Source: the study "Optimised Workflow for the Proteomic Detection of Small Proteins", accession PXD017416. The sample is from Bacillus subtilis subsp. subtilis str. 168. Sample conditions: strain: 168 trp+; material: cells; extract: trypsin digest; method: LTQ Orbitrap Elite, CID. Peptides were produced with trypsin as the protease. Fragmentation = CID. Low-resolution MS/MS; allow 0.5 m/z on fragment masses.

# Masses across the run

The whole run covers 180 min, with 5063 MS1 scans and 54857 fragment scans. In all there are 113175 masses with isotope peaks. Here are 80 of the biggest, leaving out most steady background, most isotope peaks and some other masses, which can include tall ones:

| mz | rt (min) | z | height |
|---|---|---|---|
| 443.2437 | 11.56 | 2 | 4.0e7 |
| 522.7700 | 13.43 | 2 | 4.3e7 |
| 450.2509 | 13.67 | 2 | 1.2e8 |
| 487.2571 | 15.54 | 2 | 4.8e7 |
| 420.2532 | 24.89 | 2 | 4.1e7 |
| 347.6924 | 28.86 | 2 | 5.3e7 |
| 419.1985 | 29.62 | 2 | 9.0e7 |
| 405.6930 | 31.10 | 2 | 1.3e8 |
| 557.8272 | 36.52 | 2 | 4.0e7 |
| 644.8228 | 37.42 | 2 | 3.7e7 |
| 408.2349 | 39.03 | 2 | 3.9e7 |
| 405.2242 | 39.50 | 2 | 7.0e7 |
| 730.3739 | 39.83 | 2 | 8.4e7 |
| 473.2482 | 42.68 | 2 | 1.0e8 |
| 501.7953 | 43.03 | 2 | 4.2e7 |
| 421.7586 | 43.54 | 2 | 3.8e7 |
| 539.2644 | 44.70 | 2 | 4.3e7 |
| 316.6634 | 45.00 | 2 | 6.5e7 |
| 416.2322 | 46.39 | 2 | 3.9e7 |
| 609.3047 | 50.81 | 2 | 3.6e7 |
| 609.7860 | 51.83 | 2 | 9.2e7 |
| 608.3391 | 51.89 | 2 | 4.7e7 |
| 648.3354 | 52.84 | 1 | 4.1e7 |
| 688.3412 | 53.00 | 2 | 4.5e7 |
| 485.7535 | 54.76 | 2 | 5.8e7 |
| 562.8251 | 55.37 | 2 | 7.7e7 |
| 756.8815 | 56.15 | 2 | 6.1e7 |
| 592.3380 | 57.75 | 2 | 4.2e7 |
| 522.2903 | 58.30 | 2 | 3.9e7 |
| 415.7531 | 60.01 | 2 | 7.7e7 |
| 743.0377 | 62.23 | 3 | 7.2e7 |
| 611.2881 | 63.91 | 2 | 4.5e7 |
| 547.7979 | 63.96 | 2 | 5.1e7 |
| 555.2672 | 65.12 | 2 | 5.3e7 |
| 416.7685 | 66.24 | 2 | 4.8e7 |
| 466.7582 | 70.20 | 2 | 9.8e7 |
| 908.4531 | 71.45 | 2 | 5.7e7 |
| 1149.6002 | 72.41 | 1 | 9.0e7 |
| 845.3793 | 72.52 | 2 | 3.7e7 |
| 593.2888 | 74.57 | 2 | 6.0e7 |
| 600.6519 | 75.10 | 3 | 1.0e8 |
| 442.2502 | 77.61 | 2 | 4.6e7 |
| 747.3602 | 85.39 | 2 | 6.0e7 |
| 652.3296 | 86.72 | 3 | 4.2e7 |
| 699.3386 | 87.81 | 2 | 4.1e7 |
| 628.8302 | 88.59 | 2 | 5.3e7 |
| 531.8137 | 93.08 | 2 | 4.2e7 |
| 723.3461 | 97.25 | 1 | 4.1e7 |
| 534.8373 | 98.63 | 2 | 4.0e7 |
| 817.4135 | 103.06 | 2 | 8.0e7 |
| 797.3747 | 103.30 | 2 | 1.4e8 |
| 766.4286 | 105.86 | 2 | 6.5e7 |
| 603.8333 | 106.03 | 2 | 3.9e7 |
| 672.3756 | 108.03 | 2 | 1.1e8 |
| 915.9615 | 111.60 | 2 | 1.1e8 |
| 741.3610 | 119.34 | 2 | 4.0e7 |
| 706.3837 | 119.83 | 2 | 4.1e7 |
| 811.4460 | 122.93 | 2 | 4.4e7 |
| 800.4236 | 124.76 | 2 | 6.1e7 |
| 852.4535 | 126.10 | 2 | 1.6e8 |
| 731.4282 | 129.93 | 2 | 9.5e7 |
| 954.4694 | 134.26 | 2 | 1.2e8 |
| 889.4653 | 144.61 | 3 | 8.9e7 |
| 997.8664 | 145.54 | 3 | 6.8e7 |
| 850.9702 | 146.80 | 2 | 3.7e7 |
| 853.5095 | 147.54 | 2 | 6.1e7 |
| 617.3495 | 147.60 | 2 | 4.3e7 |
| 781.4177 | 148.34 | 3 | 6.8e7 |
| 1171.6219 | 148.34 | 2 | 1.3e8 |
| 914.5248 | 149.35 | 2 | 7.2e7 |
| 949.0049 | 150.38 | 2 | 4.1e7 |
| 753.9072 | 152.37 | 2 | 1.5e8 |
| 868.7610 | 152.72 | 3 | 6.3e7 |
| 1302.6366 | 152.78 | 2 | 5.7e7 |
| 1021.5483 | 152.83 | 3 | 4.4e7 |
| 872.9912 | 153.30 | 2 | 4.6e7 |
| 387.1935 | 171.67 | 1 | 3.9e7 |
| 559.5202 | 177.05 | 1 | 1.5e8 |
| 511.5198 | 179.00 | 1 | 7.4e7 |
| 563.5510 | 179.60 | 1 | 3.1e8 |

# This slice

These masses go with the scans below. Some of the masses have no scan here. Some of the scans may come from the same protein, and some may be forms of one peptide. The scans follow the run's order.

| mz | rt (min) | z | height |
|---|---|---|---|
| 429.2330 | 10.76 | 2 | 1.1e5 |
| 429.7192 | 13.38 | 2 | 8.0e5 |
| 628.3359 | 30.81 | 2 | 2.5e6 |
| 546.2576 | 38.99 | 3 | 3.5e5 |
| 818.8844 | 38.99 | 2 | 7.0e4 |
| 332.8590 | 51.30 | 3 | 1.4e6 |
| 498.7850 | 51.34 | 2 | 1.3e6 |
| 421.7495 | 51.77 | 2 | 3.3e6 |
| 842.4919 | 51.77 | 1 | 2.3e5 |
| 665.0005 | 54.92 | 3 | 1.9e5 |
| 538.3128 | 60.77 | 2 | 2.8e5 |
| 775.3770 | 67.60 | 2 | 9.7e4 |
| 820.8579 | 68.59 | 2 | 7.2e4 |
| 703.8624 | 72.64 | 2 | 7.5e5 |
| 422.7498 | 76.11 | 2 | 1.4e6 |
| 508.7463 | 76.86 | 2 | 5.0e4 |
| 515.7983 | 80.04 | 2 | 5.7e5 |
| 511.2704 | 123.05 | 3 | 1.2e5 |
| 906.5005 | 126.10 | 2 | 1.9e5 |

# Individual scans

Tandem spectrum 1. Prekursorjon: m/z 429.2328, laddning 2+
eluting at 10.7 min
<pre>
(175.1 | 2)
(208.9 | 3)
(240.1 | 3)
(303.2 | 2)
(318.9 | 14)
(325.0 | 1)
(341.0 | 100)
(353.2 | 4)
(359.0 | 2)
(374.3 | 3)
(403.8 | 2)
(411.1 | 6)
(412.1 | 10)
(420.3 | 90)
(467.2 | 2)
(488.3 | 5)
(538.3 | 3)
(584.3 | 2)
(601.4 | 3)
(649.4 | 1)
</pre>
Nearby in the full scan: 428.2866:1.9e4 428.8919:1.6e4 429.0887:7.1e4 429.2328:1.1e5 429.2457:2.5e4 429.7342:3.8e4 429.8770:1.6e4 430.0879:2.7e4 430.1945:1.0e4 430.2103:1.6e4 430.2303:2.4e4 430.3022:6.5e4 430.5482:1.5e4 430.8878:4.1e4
Ion assignments: 175.1 is y1, 240.1 is b2-NH3, 303.2 is y2, 353.2 is b3-NH3, 374.3 is y3, 420.3 is precursor-H2O^2+, 467.2 is b4-NH3, 488.3 is y4, 538.3 is b5-NH3, 584.3 is y5-NH3, 601.4 is y5
Leading candidate: QQLNAQR, confident, 98%

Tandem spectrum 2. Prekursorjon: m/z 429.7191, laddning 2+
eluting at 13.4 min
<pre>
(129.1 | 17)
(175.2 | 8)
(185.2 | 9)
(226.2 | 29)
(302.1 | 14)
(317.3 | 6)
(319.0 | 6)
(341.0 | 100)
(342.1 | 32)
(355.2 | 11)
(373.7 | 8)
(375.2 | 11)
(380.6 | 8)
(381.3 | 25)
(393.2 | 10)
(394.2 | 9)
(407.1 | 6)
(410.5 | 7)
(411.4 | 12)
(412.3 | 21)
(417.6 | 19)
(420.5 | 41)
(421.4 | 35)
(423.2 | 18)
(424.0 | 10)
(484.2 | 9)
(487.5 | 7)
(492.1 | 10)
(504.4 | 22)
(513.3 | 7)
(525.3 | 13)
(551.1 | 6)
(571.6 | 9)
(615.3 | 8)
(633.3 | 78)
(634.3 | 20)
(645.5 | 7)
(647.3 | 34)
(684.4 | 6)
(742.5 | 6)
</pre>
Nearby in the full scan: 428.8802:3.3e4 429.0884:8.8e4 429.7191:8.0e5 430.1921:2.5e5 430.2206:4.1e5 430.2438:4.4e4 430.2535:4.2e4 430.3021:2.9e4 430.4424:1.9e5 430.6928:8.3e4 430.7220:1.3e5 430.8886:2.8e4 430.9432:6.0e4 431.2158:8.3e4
Ion assignments: none made
Leading candidate: unknown

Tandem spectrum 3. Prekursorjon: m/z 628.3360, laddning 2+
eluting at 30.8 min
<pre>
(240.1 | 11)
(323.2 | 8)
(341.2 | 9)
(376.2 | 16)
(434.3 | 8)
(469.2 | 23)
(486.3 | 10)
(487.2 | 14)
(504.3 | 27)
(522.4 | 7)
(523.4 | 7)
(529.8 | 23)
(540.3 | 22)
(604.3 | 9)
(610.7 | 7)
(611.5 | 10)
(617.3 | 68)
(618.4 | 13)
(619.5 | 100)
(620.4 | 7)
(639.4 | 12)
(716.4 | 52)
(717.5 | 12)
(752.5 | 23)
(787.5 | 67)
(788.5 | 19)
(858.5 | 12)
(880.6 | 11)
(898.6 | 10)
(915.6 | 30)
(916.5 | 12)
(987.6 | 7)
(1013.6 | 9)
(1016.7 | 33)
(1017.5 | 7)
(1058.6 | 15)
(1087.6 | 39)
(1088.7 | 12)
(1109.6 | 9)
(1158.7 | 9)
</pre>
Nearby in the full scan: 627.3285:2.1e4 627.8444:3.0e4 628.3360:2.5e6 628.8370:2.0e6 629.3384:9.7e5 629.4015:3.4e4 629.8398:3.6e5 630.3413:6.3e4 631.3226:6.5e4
Ion assignments: 240.1 is b3, 323.2 is b4-H2O, 341.2 is b4, 376.2 is y3, 469.2 is b5, 486.3 is y4-H2O, 487.2 is y4-NH3, 504.3 is y4, 522.4 is b6-H2O, 540.3 is b6, 617.3 is y5, 618.4 is y5 isotope, 619.5 is precursor-H2O^2+, 639.4 is b7, 716.4 is y6, 717.5 is y6 isotope, 752.5 is b8, 787.5 is y7, 788.5 is y7 isotope, 880.6 is b9, 898.6 is y8-NH3, 915.6 is y8, 916.5 is y8 isotope, 1016.7 is y9, 1017.5 is y9 isotope, 1087.6 is y10, 1088.7 is y10 isotope, 1109.6 is b11, 1158.7 is y11
Leading candidate: PAATQAVLQNDK, confident, 99%

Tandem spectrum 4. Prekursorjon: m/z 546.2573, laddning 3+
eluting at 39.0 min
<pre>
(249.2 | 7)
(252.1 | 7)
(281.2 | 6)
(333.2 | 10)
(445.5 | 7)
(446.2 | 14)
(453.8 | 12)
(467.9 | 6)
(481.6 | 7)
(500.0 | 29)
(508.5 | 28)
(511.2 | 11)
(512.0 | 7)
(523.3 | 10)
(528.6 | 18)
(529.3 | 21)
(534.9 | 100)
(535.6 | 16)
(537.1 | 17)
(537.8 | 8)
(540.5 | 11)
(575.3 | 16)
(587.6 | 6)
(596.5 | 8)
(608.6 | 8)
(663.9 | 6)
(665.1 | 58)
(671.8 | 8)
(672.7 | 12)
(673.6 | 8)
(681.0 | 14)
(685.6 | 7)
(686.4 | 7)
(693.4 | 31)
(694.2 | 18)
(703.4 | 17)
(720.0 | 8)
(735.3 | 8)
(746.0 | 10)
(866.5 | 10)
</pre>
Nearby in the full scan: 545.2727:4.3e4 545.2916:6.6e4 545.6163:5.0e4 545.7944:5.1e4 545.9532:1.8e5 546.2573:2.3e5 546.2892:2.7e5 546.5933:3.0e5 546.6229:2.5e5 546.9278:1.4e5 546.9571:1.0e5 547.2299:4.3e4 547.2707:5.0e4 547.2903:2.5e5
Ion assignments: 252.1 is b2, 333.2 is y3, 446.2 is y4, 467.9 is b7^2+, 508.5 is y12^3+, 540.5 is precursor-H2O^3+, 575.3 is y5, 596.5 is b9^2+, 686.4 is y6-NH3, 693.4 is y11^2+, 703.4 is y6, 746.0 is b12^2+, 866.5 is y7
Leading candidate: NHDKEFYQEIGEK, confident, 99%

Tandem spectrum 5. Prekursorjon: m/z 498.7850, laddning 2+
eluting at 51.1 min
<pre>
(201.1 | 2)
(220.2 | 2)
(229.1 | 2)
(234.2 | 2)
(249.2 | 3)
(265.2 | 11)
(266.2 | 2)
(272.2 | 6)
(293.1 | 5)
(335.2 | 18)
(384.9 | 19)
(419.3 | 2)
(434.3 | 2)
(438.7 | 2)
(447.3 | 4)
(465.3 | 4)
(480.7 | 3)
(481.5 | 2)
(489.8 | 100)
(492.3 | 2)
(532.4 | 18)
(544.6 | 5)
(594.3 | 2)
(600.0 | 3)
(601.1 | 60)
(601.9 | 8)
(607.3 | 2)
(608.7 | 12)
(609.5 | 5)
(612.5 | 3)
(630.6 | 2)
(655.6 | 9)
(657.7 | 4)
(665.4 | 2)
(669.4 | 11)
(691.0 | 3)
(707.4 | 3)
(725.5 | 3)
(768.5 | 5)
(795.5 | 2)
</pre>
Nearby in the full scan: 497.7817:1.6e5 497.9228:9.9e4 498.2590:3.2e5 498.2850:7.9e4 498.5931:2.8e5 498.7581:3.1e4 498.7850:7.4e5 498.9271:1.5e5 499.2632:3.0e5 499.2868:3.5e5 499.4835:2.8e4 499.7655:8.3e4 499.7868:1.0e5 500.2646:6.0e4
Ion assignments: 229.1 is b2, 272.2 is y2, 335.2 is y5^2+, 384.9 is y6^2+, 434.3 is y7^2+, 447.3 is b4-H2O, 465.3 is b4, 489.8 is precursor-H2O^2+, 532.4 is y4, 612.5 is b5, 669.4 is y5, 707.4 is b6-H2O, 725.5 is b6, 768.5 is y6
Leading candidate: EVVHFIPR, confident, 99%

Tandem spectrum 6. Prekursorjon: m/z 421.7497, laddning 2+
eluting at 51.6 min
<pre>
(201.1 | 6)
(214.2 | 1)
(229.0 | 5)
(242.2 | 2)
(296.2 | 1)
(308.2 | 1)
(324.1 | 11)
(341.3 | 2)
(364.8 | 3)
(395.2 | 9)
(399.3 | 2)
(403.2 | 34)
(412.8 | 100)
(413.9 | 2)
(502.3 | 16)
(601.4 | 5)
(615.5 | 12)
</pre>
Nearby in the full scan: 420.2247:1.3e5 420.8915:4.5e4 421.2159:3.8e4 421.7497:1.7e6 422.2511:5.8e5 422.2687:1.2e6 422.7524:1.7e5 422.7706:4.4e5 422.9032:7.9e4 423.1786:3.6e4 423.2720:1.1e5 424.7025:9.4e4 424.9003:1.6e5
Ion assignments: 214.2 is a2, 242.2 is b2, 324.1 is b3-NH3, 341.3 is b3, 403.2 is y3, 412.8 is precursor-H2O^2+, 502.3 is y4, 601.4 is y5
Leading candidate: QLVVPMR, probable, 95%

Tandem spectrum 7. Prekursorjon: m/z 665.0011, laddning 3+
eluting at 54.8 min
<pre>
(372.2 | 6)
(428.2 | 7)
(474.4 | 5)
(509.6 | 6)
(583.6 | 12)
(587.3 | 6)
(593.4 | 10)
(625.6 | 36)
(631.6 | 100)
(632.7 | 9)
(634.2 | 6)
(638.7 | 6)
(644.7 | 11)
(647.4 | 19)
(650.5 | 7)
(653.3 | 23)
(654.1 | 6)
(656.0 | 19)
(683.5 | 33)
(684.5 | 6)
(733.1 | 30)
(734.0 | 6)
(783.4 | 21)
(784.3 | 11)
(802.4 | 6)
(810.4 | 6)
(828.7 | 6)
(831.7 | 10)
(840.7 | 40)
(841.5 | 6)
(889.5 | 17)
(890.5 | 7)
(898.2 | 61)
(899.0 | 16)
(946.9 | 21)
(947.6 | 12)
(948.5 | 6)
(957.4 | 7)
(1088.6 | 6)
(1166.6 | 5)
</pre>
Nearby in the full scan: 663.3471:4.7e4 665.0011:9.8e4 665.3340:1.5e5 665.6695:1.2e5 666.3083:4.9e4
Ion assignments: 372.2 is y4-H2O, 428.2 is b4, 474.4 is y9^2+, 583.6 is y11^2+, 631.6 is y18^3+, 647.4 is y6, 683.5 is y13^2+, 733.1 is y14^2+, 783.4 is y15^2+, 802.4 is b15^2+, 810.4 is b8-H2O, 831.7 is y16-H2O^2+, 840.7 is y16^2+, 898.2 is y17^2+, 946.9 is y18^2+, 947.6 is y9, 948.5 is y9 isotope
Leading candidate: TPDNTVTVFAGQDKEATAK, confident, 99%

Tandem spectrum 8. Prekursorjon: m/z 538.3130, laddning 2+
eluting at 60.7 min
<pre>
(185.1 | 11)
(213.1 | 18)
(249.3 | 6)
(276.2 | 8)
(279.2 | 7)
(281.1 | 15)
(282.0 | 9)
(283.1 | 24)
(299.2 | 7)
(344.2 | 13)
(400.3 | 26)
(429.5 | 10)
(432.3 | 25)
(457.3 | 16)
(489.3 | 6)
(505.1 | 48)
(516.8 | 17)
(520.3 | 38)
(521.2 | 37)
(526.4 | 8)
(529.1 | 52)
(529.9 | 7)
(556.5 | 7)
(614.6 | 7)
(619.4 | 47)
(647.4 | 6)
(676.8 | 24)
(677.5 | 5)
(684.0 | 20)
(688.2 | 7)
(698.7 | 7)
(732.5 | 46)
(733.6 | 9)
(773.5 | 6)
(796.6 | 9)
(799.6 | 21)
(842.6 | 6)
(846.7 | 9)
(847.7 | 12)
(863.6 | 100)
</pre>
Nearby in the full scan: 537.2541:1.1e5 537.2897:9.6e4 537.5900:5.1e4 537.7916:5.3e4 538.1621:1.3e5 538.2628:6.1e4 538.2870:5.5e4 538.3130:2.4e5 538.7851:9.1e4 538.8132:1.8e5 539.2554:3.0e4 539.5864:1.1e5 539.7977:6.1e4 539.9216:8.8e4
Ion assignments: 185.1 is a2, 213.1 is b2, 344.2 is b3, 432.3 is y8^2+, 457.3 is b4, 520.3 is y5, 529.1 is precursor-H2O^2+, 556.5 is b5, 619.4 is y6, 732.5 is y7, 733.6 is y7 isotope, 842.6 is b8, 863.6 is y8
Leading candidate: VLMIVNTASK, confident, 99%

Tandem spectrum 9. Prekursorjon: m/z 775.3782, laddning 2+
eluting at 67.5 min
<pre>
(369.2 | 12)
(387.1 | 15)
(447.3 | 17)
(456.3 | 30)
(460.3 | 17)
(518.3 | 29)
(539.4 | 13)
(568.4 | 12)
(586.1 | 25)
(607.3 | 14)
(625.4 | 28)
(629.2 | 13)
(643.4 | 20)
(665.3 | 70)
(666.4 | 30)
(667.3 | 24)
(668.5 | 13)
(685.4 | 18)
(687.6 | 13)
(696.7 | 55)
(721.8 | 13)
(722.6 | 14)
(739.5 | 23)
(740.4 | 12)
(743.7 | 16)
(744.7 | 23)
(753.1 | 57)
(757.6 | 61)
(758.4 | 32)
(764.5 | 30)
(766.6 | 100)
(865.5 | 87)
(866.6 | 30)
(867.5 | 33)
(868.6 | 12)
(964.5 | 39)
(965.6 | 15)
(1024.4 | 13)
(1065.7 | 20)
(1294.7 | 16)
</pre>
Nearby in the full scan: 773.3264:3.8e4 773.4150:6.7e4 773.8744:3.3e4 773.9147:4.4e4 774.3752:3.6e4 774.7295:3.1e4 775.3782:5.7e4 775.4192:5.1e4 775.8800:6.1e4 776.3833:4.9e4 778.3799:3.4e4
Ion assignments: 447.3 is y4, 518.3 is y5, 568.4 is b5-H2O, 665.3 is y6, 666.4 is y6 isotope, 685.4 is b6, 696.7 is y13^2+, 764.5 is y7, 766.6 is precursor-H2O^2+, 865.5 is y8, 866.6 is y8 isotope, 867.5 is b8-H2O, 868.6 is b8-H2O isotope, 964.5 is y9, 965.6 is y9 isotope, 1065.7 is y10, 1294.7 is y12
Leading candidate: (cam)-TPDNTVTVFAGQDK, likely, 70%

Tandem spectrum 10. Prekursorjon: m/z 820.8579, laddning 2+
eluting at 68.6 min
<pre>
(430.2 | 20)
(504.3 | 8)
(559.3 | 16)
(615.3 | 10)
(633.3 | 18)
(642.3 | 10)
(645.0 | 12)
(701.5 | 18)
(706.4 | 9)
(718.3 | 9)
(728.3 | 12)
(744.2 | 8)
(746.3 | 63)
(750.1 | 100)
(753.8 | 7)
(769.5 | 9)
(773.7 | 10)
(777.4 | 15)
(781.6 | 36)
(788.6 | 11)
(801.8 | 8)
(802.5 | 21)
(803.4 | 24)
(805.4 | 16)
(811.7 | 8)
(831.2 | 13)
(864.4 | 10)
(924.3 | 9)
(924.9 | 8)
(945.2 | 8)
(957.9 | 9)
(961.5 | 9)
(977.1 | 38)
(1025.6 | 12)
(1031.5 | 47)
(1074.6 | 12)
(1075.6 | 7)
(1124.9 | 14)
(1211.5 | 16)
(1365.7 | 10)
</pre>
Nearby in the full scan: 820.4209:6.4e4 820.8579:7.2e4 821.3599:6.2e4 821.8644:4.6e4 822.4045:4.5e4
Ion assignments: 430.2 is y4, 559.3 is y5, 706.4 is y6, 777.4 is b6 or y7, 811.7 is precursor-H2O^2+, 864.4 is y8, 1211.5 is b10, 1365.7 is y12
Leading candidate: (cam)-FAEENESAFEPGEK, unlikely, 35%

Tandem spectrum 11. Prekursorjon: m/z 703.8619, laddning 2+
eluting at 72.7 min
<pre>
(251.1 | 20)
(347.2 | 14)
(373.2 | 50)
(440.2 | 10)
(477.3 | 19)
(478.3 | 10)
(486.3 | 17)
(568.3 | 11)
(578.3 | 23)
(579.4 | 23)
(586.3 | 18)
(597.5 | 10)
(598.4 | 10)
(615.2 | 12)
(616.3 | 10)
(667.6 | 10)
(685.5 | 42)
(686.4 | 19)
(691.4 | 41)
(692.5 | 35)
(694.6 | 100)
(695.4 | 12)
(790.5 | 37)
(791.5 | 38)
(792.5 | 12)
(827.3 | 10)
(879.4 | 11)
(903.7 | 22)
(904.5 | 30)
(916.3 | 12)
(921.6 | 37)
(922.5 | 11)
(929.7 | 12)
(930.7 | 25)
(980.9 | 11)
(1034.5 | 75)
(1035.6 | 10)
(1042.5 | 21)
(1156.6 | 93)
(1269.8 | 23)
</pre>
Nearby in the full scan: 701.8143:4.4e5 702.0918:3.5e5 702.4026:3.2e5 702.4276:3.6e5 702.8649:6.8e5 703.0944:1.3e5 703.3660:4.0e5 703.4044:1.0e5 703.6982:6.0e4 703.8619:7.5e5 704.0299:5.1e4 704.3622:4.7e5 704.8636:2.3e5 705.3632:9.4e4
Ion assignments: 251.1 is b2, 347.2 is b3-H2O, 373.2 is y3, 440.2 is y7^2+, 486.3 is y4, 568.3 is y5-NH3, 694.6 is precursor-H2O^2+, 879.4 is y7, 921.6 is b7, 922.5 is b7 isotope, 1034.5 is b8, 1035.6 is b8 isotope, 1042.5 is y8, 1156.6 is y9, 1269.8 is y10
Leading candidate: HLNYMYVLPEK, confident, 99%

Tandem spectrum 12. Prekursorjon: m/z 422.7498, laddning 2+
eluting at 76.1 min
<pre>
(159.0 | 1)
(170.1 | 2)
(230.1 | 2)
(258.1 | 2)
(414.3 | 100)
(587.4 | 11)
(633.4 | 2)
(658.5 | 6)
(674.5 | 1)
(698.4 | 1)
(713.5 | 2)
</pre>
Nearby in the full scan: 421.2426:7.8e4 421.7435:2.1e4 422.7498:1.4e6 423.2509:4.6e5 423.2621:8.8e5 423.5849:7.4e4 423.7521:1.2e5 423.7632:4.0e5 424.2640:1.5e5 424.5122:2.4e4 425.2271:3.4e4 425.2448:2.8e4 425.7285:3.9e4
Ion assignments: 230.1 is a2, 258.1 is b2, 587.4 is y5, 658.5 is y6, 698.4 is b6
Leading candidate: WADLIVK, confident, 98%

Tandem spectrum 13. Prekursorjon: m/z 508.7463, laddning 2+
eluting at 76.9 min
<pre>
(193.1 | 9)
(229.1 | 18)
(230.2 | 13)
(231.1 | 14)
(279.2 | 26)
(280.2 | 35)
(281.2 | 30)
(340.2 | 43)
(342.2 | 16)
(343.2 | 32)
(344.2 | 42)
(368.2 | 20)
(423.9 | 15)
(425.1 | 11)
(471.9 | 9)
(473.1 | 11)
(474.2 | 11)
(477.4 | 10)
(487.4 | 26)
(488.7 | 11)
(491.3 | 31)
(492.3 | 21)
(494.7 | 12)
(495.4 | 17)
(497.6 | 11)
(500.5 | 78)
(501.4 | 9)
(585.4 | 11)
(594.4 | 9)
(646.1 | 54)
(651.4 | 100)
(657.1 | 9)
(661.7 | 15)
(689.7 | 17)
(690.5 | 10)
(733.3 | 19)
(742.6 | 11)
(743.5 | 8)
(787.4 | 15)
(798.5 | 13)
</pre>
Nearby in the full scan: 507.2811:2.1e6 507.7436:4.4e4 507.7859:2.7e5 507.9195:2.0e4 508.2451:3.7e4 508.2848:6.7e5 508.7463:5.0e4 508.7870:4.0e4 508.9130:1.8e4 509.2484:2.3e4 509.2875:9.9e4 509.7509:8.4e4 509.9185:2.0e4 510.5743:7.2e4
Ion assignments: none made
Leading candidate: none found

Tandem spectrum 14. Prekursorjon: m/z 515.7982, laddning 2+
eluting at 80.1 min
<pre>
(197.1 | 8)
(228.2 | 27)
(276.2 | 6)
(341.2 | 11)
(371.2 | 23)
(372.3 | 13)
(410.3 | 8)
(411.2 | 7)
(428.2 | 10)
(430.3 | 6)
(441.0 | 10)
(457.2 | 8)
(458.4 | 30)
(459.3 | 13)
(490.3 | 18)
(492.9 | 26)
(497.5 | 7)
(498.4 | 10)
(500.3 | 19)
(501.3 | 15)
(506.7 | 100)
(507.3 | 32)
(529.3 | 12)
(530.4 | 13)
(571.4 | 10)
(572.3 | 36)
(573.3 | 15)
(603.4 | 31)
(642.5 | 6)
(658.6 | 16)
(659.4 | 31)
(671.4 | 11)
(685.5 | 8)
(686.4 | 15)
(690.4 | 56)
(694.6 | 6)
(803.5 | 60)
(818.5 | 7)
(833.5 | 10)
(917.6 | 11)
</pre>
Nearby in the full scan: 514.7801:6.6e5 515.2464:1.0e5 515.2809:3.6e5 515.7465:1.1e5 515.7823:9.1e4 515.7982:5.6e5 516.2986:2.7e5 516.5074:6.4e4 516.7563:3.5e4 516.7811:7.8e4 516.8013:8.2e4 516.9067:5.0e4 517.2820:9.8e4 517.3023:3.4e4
Ion assignments: 228.2 is b2, 276.2 is y2, 341.2 is b3, 410.3 is b4-H2O, 428.2 is b4, 490.3 is y4, 506.7 is precursor-H2O^2+, 603.4 is y5, 690.4 is y6, 803.5 is y7, 917.6 is y8
Leading candidate: INLSLDVTR, confident, 99%

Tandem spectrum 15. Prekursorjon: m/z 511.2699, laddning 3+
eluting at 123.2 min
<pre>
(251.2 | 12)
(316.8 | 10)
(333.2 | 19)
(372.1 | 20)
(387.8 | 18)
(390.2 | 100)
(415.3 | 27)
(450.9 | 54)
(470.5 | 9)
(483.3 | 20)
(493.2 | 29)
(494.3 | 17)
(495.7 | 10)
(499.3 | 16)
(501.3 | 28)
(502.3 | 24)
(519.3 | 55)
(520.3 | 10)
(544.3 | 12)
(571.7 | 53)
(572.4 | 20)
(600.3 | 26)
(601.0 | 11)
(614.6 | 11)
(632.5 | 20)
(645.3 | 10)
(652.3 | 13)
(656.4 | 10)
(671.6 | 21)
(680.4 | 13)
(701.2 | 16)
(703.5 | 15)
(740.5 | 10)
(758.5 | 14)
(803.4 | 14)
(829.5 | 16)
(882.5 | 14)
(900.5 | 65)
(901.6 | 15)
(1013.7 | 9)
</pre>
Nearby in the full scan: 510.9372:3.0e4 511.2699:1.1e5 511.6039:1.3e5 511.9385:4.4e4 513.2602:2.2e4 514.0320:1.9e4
Ion assignments: 316.8 is y6^2+, 333.2 is y3, 387.8 is y8^2+, 390.2 is y4, 415.3 is b4, 450.9 is b9^2+, 501.3 is y5-H2O, 519.3 is y5, 520.3 is y5 isotope, 544.3 is b5, 571.7 is b11^2+, 600.3 is b12^2+, 632.5 is y6, 645.3 is b6, 680.4 is y13^2+, 703.5 is y7, 740.5 is b7-H2O, 758.5 is b7, 829.5 is b8, 882.5 is b9-H2O, 900.5 is b9, 901.6 is b9 isotope, 1013.7 is b10
Leading candidate: TALEETIAALEGGTR, confident, 99%

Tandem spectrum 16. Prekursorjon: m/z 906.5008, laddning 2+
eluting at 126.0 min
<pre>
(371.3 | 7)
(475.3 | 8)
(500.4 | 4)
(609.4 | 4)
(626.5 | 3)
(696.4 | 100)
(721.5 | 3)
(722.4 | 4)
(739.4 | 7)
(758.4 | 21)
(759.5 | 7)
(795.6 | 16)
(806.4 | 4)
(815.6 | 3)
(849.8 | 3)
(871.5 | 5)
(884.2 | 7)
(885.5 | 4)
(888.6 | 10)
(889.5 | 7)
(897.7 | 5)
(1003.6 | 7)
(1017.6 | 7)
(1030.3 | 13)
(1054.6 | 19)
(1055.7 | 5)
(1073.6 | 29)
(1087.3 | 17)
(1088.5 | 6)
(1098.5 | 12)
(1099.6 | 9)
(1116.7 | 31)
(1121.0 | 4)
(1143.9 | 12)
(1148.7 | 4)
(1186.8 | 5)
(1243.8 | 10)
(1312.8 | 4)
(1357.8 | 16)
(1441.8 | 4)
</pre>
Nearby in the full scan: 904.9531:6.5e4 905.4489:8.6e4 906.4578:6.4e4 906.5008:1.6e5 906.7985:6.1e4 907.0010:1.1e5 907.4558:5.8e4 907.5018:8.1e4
Ion assignments: 371.3 is y3, 500.4 is y4, 609.4 is b6-NH3, 626.5 is b6, 696.4 is y6, 721.5 is b7-H2O, 722.4 is b7-NH3, 739.4 is b7, 795.6 is y7, 885.5 is b8-NH3, 897.7 is precursor-H2O^2+, 1017.6 is b9, 1073.6 is y9, 1098.5 is b10-H2O, 1116.7 is b10, 1186.8 is y10, 1243.8 is y11, 1312.8 is b12, 1357.8 is y12, 1441.8 is b13
Leading candidate: ILDINGLYDVPVEPVR, confident, 99%

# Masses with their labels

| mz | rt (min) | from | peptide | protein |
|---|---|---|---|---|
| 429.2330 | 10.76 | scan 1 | QQLNAQR | rsbRB |
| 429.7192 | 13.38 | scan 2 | no label | - |
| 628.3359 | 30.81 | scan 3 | PAATQAVLQNDK | brxA |
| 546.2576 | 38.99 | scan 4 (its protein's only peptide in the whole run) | NHDKEFYQEIGEK | gsiB (rests on one peptide) |
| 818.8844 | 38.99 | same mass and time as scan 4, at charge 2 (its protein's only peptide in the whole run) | NHDKEFYQEIGEK | gsiB (rests on one peptide) |
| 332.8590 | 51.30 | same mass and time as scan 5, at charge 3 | EVVHFIPR | brxA |
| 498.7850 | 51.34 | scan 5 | EVVHFIPR | brxA |
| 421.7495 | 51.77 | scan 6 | QLVVPMR | brxA |
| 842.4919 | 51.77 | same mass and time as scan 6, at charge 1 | QLVVPMR | brxA |
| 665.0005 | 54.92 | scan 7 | TPDNTVTVFAGQDKEATAK | brxA |
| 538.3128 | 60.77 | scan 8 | VLMIVNTASK | bsaA |
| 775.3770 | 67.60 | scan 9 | (cam)-TPDNTVTVFAGQDK (uncertain) | brxA, if the peptide is right |
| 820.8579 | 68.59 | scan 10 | (cam)-FAEENESAFEPGEK (only a guess) | rsbRB, if the peptide is right |
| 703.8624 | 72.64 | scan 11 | HLNYMYVLPEK | rsbRB |
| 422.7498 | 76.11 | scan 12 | WADLIVK | rsbRB |
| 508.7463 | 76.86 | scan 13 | no label | - |
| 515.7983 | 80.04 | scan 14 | INLSLDVTR | ispE |
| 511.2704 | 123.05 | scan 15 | TALEETIAALEGGTR | metC |
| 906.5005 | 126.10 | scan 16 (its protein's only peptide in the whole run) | ILDINGLYDVPVEPVR | yugP (rests on one peptide) |

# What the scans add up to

- Scans 1, 11 and 12: 3 peptides of RsbT co-antagonist protein RsbRB (rsbRB, O34860). These scans cover residues 56-66, 127-133 and 152-158 of its 277 residues. Scan 10 may belong here too.
- Scans 3, 5, 6 and 7: 4 peptides of Bacilliredoxin BrxA (brxA, P54170). These scans cover residues 11-17, 62-92 and 114-121 of its 144 residues. Scan 9 may belong here too.